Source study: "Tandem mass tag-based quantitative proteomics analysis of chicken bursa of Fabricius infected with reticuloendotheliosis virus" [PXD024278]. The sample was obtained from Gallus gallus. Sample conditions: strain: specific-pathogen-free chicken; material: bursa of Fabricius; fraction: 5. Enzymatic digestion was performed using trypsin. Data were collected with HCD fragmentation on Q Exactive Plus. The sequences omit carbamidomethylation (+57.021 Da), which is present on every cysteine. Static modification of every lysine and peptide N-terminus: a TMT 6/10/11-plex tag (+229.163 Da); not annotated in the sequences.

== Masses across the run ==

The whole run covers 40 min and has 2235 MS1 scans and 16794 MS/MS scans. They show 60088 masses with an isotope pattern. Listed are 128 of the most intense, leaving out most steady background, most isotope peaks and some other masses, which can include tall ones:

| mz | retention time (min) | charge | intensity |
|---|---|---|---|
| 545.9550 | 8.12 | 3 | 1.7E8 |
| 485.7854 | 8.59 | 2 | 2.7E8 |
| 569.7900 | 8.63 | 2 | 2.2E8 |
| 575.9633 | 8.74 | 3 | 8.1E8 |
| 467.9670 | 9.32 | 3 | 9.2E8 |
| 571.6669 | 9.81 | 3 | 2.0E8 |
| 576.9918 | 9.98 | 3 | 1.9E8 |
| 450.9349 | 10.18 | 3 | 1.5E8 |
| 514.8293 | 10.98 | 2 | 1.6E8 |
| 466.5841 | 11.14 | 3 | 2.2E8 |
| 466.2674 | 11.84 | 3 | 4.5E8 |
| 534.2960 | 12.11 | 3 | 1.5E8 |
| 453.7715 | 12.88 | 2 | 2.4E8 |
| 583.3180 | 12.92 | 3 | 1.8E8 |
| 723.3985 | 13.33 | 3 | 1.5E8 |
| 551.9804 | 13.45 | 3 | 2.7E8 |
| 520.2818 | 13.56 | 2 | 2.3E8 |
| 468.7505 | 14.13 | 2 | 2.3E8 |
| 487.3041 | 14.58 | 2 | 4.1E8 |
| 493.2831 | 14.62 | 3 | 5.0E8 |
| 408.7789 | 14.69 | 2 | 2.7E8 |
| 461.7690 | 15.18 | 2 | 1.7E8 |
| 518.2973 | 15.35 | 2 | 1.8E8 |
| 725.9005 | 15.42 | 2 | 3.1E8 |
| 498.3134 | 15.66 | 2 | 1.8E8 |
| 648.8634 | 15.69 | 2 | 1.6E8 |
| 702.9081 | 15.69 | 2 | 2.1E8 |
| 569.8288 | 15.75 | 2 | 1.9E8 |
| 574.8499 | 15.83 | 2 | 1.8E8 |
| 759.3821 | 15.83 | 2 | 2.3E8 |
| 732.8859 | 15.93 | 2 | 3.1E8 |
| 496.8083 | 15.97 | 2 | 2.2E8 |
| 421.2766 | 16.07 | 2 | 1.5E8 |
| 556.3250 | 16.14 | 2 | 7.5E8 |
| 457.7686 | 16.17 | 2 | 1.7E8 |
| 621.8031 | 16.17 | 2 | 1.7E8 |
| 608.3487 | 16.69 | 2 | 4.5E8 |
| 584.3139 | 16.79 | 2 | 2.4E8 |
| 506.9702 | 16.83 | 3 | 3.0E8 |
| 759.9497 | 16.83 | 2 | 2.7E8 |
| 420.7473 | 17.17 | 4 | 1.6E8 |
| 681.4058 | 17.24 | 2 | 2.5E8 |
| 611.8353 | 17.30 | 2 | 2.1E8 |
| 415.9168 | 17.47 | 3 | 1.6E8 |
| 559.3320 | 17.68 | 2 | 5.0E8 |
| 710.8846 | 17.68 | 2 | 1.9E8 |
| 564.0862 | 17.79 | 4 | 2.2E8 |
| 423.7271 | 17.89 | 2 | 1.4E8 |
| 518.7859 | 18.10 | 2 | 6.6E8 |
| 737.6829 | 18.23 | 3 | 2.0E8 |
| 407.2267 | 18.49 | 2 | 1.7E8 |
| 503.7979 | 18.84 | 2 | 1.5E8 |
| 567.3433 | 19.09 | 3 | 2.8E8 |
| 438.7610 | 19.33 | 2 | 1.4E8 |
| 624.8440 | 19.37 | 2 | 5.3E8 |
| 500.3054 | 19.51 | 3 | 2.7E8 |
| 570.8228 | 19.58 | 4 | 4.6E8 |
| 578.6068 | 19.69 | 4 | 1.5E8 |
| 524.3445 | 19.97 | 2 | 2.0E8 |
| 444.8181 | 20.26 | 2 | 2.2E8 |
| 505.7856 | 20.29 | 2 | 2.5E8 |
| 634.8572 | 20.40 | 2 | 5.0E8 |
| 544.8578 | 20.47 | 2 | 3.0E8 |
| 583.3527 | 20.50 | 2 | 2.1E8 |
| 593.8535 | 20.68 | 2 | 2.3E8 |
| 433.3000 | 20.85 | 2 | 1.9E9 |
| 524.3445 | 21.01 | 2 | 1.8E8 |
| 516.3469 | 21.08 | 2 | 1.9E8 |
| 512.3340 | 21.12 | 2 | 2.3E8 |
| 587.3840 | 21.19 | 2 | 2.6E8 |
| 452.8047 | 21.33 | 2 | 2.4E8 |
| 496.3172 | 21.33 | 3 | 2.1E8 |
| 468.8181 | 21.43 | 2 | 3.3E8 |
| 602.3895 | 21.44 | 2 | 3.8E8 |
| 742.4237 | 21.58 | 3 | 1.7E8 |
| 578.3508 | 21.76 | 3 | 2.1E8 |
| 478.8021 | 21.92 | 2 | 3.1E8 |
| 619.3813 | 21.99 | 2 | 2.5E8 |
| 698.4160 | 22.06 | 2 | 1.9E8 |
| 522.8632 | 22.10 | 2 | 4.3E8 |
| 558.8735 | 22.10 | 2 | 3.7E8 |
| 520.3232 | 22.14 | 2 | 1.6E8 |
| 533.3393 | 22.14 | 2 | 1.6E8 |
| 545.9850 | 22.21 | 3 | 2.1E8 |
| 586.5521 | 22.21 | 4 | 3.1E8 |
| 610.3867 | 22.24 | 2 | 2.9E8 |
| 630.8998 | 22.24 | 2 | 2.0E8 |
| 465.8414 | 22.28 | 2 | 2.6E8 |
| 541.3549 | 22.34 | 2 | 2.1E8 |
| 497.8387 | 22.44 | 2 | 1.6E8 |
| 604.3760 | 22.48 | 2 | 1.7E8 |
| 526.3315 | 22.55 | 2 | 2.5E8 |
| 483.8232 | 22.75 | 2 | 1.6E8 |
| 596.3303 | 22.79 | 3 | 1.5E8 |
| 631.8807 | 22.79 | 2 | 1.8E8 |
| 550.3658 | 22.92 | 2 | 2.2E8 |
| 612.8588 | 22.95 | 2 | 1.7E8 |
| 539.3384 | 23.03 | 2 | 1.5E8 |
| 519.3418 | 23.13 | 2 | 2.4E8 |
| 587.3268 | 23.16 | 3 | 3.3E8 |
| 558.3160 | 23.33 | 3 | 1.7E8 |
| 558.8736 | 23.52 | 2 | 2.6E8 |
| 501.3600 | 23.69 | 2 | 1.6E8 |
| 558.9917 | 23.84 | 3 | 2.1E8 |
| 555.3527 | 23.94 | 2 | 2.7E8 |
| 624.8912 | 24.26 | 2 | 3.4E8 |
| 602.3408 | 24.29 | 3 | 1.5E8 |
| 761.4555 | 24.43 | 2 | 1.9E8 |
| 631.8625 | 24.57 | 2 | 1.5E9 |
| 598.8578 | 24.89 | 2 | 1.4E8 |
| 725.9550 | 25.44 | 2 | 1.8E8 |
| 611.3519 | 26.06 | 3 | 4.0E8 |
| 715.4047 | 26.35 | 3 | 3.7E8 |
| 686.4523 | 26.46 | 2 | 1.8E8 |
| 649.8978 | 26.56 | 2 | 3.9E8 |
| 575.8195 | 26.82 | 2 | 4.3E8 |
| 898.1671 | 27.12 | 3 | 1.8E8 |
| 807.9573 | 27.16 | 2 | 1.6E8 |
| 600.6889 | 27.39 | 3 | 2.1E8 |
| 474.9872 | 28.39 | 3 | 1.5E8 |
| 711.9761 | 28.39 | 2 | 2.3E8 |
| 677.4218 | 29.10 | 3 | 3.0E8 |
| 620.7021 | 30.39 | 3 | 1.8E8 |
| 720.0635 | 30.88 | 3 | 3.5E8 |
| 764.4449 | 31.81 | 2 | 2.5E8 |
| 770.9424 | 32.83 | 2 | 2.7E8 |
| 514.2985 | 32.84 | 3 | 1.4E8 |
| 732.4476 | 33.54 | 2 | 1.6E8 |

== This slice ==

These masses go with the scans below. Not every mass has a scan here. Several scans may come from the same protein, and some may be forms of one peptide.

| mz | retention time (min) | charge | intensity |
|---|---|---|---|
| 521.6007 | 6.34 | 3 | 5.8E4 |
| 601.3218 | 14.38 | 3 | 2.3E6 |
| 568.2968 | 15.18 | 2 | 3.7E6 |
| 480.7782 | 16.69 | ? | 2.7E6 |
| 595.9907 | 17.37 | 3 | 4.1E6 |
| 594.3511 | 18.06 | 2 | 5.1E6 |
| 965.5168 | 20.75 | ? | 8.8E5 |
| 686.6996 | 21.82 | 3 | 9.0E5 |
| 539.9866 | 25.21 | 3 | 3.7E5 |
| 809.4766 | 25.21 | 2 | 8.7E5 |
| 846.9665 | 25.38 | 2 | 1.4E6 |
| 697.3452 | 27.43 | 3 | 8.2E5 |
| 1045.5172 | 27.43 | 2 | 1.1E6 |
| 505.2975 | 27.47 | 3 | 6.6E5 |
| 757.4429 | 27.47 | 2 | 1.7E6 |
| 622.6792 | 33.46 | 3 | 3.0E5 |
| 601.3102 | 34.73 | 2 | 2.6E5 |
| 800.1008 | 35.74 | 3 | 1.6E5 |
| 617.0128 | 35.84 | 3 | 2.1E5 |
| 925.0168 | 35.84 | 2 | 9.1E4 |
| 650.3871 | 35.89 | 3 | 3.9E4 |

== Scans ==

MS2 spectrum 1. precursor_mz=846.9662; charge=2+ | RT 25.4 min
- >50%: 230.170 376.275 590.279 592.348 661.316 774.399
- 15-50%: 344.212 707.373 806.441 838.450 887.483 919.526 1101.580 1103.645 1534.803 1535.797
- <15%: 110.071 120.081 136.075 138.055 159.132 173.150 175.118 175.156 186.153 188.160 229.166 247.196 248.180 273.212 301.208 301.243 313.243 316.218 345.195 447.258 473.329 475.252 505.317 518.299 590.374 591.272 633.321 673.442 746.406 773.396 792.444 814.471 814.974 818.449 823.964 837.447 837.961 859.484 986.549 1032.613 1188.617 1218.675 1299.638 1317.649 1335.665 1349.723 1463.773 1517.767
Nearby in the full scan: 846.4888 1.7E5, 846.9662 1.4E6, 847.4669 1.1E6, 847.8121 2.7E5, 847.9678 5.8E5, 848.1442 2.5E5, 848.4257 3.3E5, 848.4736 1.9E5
Peptide candidates: no confident match

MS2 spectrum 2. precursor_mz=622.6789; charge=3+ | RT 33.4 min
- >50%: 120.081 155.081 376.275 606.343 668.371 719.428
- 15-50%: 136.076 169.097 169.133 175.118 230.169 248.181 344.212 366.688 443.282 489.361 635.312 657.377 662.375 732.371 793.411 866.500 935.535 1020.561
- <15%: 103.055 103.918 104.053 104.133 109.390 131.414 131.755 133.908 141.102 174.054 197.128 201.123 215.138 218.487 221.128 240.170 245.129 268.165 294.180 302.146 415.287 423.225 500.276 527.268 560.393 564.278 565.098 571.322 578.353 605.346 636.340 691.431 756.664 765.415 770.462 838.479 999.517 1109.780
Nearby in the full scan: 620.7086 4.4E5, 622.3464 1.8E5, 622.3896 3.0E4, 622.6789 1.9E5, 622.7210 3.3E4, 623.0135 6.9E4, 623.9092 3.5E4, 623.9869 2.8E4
Peptide candidates:
1. NVYIFPGIPALM[+15.9949]ER via the M+1 peak, probability 99%
Assigned peaks: {"b3": 606.343, "imm F": 120.081, "y6-CH4SO": 668.371, "b4": 719.428, "int PG": 155.081, "b2": 443.282, "y6": 732.371, "b5": 866.500, "tag ion": 230.169, "y9-CH4SO": 935.535, "imm Y": 136.076, "b7": 1020.561, "y6 2+": 366.688, "b1": 344.212, "int PA": 169.097, "y1": 175.118, "y5": 635.312, "a2": 415.287, "y5-CH4SO": 571.322, "y8-CH4SO": 838.479, "y7 2+": 423.225, "int PGI": 268.165, "int PA-CO": 141.102, "y4": 564.278, "y9 2+": 500.276, "a3": 578.353, "imm M": 104.053, "a4": 691.431, "y9": 999.517, "int FP": 245.129}

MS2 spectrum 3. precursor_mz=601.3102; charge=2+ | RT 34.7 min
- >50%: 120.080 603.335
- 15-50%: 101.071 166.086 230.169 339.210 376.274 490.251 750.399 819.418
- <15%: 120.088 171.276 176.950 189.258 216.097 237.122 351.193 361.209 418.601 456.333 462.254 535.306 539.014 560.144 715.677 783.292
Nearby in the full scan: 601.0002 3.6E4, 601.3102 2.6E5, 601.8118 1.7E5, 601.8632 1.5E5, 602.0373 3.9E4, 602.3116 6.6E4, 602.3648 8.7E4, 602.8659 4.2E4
Peptide candidates:
1. MELFSQAF, probability 99%
Assigned peaks: {"imm F": 120.080, "b3": 603.335, "b2": 490.251, "y1": 166.086, "b4": 750.399, "b5-H2O": 819.418, "tag ion": 230.169, "imm Q": 101.071, "int SQ": 216.097, "y2": 237.122, "b1": 361.209, "a2": 462.254}

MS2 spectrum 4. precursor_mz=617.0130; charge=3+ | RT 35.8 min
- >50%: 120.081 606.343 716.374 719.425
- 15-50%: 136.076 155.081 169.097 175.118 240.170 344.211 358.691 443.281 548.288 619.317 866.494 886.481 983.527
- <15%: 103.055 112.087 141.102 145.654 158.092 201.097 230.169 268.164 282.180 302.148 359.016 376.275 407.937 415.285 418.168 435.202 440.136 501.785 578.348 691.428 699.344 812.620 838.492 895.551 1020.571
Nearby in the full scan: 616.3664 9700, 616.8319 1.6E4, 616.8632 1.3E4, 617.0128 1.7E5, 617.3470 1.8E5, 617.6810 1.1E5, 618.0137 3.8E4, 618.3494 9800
Peptide candidates:
1. NVYIFPGIPALMER, probability 99%
Assigned peaks: {"y6": 716.374, "b3": 606.343, "imm F": 120.081, "b4": 719.425, "b2": 443.281, "int PG": 155.081, "b5": 866.494, "y9": 983.527, "int PA": 169.097, "y6 2+": 358.691, "y5": 619.317, "y4": 548.288, "y1": 175.118, "imm Y": 136.076, "y8": 886.481, "b1": 344.211, "b7": 1020.571, "a2": 415.285, "y6-NH3": 699.344, "int IPA": 282.180, "a4": 691.428, "a3": 578.348, "int PA-CO": 141.102, "tag ion": 230.169, "int PGI": 268.164, "imm R-NH3": 112.087, "y3": 435.202, "int FPG": 302.148, "y3-NH3": 418.168, "y1-NH3": 158.092}

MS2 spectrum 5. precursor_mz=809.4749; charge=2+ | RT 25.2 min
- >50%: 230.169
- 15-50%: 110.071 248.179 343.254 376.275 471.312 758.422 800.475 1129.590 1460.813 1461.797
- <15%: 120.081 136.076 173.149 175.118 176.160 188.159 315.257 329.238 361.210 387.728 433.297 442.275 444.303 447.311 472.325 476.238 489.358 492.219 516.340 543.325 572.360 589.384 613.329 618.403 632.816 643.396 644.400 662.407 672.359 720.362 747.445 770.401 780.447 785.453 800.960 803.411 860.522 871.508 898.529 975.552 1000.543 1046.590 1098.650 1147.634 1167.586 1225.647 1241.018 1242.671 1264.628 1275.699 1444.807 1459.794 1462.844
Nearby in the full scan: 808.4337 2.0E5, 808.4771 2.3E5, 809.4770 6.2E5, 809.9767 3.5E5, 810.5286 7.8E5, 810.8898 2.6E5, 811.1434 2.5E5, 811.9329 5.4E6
Peptide candidates:
1. LQTADIEEIK, probability 99%
Assigned peaks: {"tag ion": 230.169, "y1": 376.275, "b5": 758.422, "b1": 343.254, "precursor-H2O 2+": 800.475, "b8": 1129.590, "b2": 471.312, "a1": 315.257, "y2": 489.358, "y5": 860.522, "y3": 618.403, "y7": 1046.590, "b7": 1000.543, "y4": 747.445, "b9": 1242.671, "y8": 1147.634, "precursor-NH3 2+": 800.960, "b3": 572.360, "y6": 975.552, "b6": 871.508, "y9": 1275.699, "b4": 643.396, "b9-NH3": 1225.647}

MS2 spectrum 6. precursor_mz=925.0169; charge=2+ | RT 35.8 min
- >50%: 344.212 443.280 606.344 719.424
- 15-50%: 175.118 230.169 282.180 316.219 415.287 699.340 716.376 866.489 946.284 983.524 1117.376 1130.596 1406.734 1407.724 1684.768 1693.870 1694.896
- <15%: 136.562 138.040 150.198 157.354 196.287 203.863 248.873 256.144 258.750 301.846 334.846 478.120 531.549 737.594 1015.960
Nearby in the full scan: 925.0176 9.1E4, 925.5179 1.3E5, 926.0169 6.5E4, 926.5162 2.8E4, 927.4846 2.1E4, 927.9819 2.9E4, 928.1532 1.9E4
Same neutral mass as scan 4, at another charge and at about the same time. The peaks in common include that scan's b1, b2, b3, b4, b5, y1, y6 and y9.
Peptide candidates:
1. NVYIFPGIPALMER, probability 99%
Assigned peaks: {"b3": 606.344, "b1": 344.212, "b2": 443.280, "b4": 719.424, "y9": 983.524, "a2": 415.287, "b5": 866.489, "tag ion": 230.169, "y10": 1130.596, "y1": 175.118, "a1": 316.219, "y6": 716.376, "y12": 1406.734, "int IPA": 282.180, "y6-NH3": 699.340}

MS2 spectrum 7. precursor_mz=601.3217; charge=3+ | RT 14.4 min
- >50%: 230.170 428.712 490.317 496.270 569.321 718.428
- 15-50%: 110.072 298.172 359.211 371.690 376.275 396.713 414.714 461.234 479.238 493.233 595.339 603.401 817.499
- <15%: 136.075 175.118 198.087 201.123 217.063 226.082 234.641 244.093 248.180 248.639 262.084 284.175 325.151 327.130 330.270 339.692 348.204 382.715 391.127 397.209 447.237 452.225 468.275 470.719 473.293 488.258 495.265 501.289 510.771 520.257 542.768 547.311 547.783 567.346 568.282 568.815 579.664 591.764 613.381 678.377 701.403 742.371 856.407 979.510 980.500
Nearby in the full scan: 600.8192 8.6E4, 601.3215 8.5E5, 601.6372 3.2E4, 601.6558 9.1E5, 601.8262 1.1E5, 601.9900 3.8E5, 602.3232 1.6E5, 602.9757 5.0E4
Peptide candidates:
1. EHVM[+15.9949]NEVDINK, probability 99%
Assigned peaks: {"b2": 496.270, "y4": 718.428, "y2": 490.317, "tag ion": 230.170, "b5 2+": 428.712, "b4 2+": 371.690, "b6 2+": 493.233, "b3": 595.339, "y1": 376.275, "y3": 603.401, "b3 2+": 298.172, "y5": 817.499, "b1": 359.211, "imm H": 110.072, "a2": 468.275, "a3": 567.346, "int M[+15.9949]N": 262.084, "b2 2+": 248.639, "b4": 742.371, "y2-NH3": 473.293, "b4-CH4SO": 678.377, "int NE": 244.093, "b8-NH3 2+": 591.764, "int M[+15.9949]NE": 391.127, "y4-NH3": 701.403, "int NE-H2O": 226.082, "b7 2+": 542.768}

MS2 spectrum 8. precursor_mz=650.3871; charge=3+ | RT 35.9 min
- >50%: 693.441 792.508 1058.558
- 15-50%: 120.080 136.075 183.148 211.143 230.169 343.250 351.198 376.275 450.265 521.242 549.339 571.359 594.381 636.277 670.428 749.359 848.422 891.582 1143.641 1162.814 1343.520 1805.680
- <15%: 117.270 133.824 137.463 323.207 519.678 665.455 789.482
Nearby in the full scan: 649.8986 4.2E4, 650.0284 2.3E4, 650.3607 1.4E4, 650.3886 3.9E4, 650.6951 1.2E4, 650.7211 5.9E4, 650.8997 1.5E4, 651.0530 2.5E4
Peptide candidates:
1. LPPGVVVPLVIDCVSR, probability 99%
Assigned peaks: {"y9": 1058.558, "b5": 693.441, "b6": 792.508, "b4": 594.381, "y7": 848.422, "b1": 343.250, "y6": 749.359, "int PL-CO": 183.148, "int PL": 211.143, "y4": 521.242, "tag ion": 230.169, "int PPGVV": 450.265, "b7": 891.582, "y5": 636.277, "int PPGVVV": 549.339, "int PPGV": 351.198}

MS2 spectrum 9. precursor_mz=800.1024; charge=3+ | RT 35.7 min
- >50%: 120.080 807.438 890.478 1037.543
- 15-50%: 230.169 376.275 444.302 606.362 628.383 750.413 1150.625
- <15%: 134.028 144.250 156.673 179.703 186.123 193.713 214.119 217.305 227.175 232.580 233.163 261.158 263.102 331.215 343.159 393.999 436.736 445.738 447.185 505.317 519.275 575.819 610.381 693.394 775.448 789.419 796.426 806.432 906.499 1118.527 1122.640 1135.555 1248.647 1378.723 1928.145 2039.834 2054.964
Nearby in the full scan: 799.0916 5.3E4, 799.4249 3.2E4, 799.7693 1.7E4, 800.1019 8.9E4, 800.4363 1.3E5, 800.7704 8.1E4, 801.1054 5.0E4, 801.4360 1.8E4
Peptide candidates:
1. TLPSFDFILDNVGGSTEK, probability 99%
Assigned peaks: {"b6": 890.478, "y6": 807.438, "imm F": 120.080, "b7": 1037.543, "y1": 376.275, "b2": 444.302, "tag ion": 230.169, "b8": 1150.625, "y5": 750.413, "y3": 606.362, "b4": 628.383, "y2": 505.317, "int PSFD": 447.185, "int LDN": 343.159, "int FD": 263.102, "y4": 693.394, "y9": 1135.555, "y7": 906.499, "y9-NH3": 1118.527, "y6-H2O": 789.419, "b10": 1378.723, "int IL": 227.175, "y10": 1248.647, "b4-H2O": 610.381, "b5": 775.448, "int NV": 214.119, "b1": 331.215, "int FI": 261.158, "int NV-CO": 186.123, "int FI-CO": 233.163}

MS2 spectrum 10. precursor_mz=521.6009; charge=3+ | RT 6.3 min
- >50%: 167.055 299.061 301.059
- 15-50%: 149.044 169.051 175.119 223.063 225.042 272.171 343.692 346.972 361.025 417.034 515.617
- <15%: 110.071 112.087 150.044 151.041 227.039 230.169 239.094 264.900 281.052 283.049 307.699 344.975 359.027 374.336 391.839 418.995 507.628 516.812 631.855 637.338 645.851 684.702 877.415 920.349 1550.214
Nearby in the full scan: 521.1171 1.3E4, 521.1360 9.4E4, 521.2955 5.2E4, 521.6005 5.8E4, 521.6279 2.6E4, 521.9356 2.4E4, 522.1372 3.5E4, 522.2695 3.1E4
Peptide candidates: unassigned

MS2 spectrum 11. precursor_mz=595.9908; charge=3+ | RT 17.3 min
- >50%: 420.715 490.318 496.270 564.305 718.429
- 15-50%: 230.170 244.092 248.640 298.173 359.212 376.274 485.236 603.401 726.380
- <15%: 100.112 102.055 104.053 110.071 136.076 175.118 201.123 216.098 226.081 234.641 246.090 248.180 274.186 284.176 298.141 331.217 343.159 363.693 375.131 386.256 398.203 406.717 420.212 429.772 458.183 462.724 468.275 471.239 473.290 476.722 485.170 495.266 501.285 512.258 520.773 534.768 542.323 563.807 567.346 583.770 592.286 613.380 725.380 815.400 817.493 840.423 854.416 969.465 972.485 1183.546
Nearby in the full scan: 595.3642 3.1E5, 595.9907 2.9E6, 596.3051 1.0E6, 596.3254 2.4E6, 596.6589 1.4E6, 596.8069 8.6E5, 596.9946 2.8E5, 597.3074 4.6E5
Compared with scan 7, the neutral mass is about 15.99 Da lighter. The peaks in common include that scan's b2, b2 2+, b3 2+, y1, y2, y3, y4 and y5. Shifted by that mass, divided by the ion's charge: scan 7's b4 to 726.380, b4 2+ to 363.693, b5 2+ to 420.715, b6 2+ to 485.236, b7 2+ to 534.768.
Peptide candidates:
1. EHVMNEVDINK, probability 99%
Assigned peaks: {"b2": 496.270, "y2": 490.318, "y4": 718.429, "b5 2+": 420.715, "b6 2+": 485.236, "tag ion": 230.170, "b3 2+": 298.173, "y1": 376.274, "y3": 603.401, "b4": 726.380, "b2 2+": 248.640, "b1": 359.212, "int NE": 244.092, "imm M": 104.053, "b4 2+": 363.693, "y5": 817.493, "b8 2+": 592.286, "b5": 840.423, "b6": 969.465, "a3": 567.346, "int MN": 246.090, "imm H": 110.071, "b6-NH3 2+": 476.722, "a2": 468.275, "imm E": 102.055, "int NE-H2O": 226.081, "int NE-CO": 216.098, "int MNE": 375.131, "y2-NH3": 473.290, "b7 2+": 534.768, "b8-NH3 2+": 583.770, "int NEV": 343.159, "a1": 331.217}

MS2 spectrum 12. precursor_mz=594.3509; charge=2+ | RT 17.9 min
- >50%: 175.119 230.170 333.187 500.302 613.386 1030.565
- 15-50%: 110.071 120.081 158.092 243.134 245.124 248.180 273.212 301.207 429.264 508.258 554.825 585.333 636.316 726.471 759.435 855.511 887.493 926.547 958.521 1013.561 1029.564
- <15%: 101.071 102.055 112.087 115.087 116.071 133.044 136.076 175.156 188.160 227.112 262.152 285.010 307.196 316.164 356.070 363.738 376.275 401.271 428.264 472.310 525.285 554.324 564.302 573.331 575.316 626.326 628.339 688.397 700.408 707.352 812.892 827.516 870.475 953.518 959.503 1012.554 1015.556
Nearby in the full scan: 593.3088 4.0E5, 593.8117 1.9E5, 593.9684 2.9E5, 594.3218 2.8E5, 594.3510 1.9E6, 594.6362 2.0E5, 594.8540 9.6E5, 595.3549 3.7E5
Peptide candidates:
1. AQAILEASR, probability 99%
Assigned peaks: {"tag ion": 230.170, "y1": 175.119, "b4": 613.386, "b3": 500.302, "y3": 333.187, "b6": 855.511, "b5": 726.471, "b1": 301.207, "y1-NH3": 158.092, "y8": 887.493, "a1": 273.212, "b2": 429.264, "y7": 759.435, "y2-NH3": 245.124, "b7": 926.547, "int LE": 243.134, "imm R-NH3": 112.087, "imm E": 102.055, "y5": 575.316, "y3-NH3": 316.164, "a6": 827.516, "y2": 262.152, "imm Q": 101.071, "y6": 688.397, "a3": 472.310, "a2": 401.271}

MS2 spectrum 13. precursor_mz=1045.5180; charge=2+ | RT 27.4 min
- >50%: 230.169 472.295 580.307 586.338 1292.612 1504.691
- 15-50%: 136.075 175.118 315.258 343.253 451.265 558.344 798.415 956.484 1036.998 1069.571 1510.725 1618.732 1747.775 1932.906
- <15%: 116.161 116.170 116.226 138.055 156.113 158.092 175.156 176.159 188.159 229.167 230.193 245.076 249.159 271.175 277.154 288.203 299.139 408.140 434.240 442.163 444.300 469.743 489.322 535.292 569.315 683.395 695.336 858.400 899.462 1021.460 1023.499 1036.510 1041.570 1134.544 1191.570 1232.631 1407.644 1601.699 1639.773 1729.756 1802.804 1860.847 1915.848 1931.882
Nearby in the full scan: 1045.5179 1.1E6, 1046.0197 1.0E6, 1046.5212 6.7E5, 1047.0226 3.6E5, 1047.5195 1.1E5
Peptide candidates:
1. IENPDTGLYYDEYLR, probability 99%
Assigned peaks: {"tag ion": 230.169, "y4": 580.307, "b2": 472.295, "b3": 586.338, "y10": 1292.612, "y12": 1504.691, "b1": 343.253, "a1": 315.258, "b5": 798.415, "y1": 175.118, "b8": 1069.571, "imm Y": 136.075, "y3": 451.265, "y13": 1618.732, "y14": 1747.775, "precursor-NH3 2+": 1036.998, "a3": 558.344, "b7": 956.484, "b11": 1510.725, "a2": 444.300, "precursor-H2O 2+": 1036.510, "b9": 1232.631, "y9": 1191.570, "y7": 1021.460, "y11": 1407.644, "y2-NH3": 271.175, "b12": 1639.773, "b6": 899.462, "b4": 683.395, "y1-NH3": 158.092, "int YDE": 408.140, "y5": 695.336, "y6": 858.400, "y8": 1134.544, "y13-NH3": 1601.699, "a8": 1041.570, "y3-NH3": 434.240, "int YYD": 442.163, "b3-NH3": 569.315, "int DE": 245.076, "int LY": 277.154, "y14-H2O": 1729.756, "int LY-CO": 249.159, "y2": 288.203}

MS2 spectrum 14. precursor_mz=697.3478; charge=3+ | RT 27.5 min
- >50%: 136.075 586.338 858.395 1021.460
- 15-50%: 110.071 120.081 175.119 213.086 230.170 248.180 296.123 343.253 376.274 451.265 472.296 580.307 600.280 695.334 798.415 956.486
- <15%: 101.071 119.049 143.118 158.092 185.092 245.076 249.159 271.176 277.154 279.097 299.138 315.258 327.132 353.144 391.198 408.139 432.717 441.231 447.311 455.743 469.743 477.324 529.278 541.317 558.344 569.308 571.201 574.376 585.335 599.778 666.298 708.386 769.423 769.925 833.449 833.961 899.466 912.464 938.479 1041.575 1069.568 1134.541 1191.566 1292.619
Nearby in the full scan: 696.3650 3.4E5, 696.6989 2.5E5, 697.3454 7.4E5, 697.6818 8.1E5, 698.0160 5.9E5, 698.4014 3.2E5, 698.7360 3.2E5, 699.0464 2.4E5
The same neutral mass as scan 13, at another charge and at about the same time. The peaks in common include that scan's y3, y4, y5, y6, y7, y8, y9 and y10.
Peptide candidates:
1. IENPDTGLYYDEYLR, probability 99%
Assigned peaks: {"imm Y": 136.075, "b3": 586.338, "y7": 1021.460, "y6": 858.395, "b7": 956.486, "y4": 580.307, "tag ion": 230.170, "b2": 472.296, "y5": 695.334, "y1": 175.119, "b5": 798.415, "int PD": 213.086, "b1": 343.253, "y3": 451.265, "int YDE": 408.139, "y9": 1191.566, "int YY-CO": 299.138, "b8": 1069.568, "b7-H2O": 938.479, "a3": 558.344, "b6": 899.466, "y2-NH3": 271.176, "int DE": 245.076, "y8": 1134.541, "a1": 315.258, "int LY-CO": 249.159, "a8": 1041.575, "y10": 1292.619, "y1-NH3": 158.092, "int YD": 279.097, "int YY": 327.132, "int YYDE": 571.201, "b3-NH3": 569.308, "int LY": 277.154, "int PD-CO": 185.092}

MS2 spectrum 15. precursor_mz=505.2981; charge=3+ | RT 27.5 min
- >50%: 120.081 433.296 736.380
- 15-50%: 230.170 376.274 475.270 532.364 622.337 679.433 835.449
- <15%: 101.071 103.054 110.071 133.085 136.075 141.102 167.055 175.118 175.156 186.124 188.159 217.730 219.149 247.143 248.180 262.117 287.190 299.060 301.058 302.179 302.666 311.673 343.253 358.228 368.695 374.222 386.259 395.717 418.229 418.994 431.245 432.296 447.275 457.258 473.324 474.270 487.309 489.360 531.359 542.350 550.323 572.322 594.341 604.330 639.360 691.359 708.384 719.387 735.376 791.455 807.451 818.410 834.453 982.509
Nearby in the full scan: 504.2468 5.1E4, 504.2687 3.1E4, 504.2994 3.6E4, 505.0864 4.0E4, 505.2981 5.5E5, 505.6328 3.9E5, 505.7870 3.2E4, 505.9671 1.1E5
Peptide candidates:
1. GSTFNVFVGK, probability 99%
Assigned peaks: {"imm F": 120.081, "b5": 736.380, "y2": 433.296, "y3": 532.364, "b4": 622.337, "b3": 475.270, "y4": 679.433, "b6": 835.449, "tag ion": 230.170, "y1": 376.274, "a6": 807.451, "a5": 708.384, "int VF-CO": 219.149, "a4": 594.341, "b3-H2O": 457.258, "b2": 374.222, "a3": 447.275, "int VF": 247.143, "int FN": 262.117, "b4-H2O": 604.330, "b7": 982.509, "b1": 287.190}

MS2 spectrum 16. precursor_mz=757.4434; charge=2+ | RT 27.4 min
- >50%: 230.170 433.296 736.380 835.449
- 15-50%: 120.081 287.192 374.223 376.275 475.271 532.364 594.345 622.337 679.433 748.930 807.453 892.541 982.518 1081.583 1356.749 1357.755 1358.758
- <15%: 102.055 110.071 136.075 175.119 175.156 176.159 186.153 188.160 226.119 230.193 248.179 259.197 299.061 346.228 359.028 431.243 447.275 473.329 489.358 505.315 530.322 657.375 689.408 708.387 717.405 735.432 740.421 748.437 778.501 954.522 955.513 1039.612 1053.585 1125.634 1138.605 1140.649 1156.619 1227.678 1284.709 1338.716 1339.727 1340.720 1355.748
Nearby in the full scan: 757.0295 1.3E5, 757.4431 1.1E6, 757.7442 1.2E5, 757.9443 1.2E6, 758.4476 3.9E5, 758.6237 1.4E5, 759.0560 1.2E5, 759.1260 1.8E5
The same neutral mass as scan 15, at another charge and at about the same time. Recurring here: scan 15's b4, b5, b6, b7, y1, y2, y3 and y4.
Peptide candidates:
1. GSTFNVFVGK, probability 99%
Assigned peaks: {"tag ion": 230.170, "y2": 433.296, "b5": 736.380, "b6": 835.449, "y4": 679.433, "b7": 982.518, "y3": 532.364, "y1": 376.275, "a6": 807.453, "b8": 1081.583, "b3": 475.271, "precursor-NH3 2+": 748.930, "b4": 622.337, "y6": 892.541, "a4": 594.345, "b1": 287.192, "imm F": 120.081, "b2": 374.223, "y5": 778.501, "y7": 1039.612, "precursor-H2O 2+": 748.437, "a5": 708.387, "a2": 346.228, "a3": 447.275, "b9": 1138.605, "a7": 954.522, "y8": 1140.649, "a1": 259.197, "a8": 1053.585}

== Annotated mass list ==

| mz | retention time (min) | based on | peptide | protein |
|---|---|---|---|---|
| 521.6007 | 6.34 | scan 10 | unassigned | - |
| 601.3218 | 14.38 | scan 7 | EHVM[+15.9949]NEVDINK | NUCB2 |
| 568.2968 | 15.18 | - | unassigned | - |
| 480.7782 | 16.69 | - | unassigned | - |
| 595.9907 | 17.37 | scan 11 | EHVMNEVDINK | NUCB2 |
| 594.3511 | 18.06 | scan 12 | AQAILEASR | Nucleolar protein 56 (Q5ZMD0) |
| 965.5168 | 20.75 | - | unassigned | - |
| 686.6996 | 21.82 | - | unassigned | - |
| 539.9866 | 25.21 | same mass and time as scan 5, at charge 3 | LQTADIEEIK | NUCB2 |
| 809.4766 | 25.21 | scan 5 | LQTADIEEIK | NUCB2 |
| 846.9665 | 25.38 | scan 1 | unassigned | - |
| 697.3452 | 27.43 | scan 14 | IENPDTGLYYDEYLR | NUCB2 |
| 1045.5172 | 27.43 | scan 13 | IENPDTGLYYDEYLR | NUCB2 |
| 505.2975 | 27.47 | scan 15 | GSTFNVFVGK | FKBP9 |
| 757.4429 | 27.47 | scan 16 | GSTFNVFVGK | FKBP9 |
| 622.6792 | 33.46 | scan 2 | NVYIFPGIPALM[+15.9949]ER via the M+1 peak | FLAD1 |
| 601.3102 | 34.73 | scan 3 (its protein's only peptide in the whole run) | MELFSQAF | Nucleoside-triphosphatase (F1NN66) (rests on one peptide) |
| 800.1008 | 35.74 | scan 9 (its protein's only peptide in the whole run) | TLPSFDFILDNVGGSTEK | RTN4IP1 (rests on one peptide) |
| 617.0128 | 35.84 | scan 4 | NVYIFPGIPALMER | FLAD1 |
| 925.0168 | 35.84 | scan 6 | NVYIFPGIPALMER | FLAD1 |
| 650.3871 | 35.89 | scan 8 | LPPGVVVPLVIDCVSR | FLAD1 |

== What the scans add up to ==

- Scans 2, 4, 6 and 8: 2 peptides of FAD synthase (FLAD1, A0A8V1AB50). These scans cover residues 175-188 and 271-286 of its 659 residues.
- Scans 5, 7, 11, 13 and 14: 3 peptides of Nucleobindin 2 (NUCB2, A0A8V0ZSE1). These scans cover residues 48-62, 78-87 and 302-312 of its 458 residues.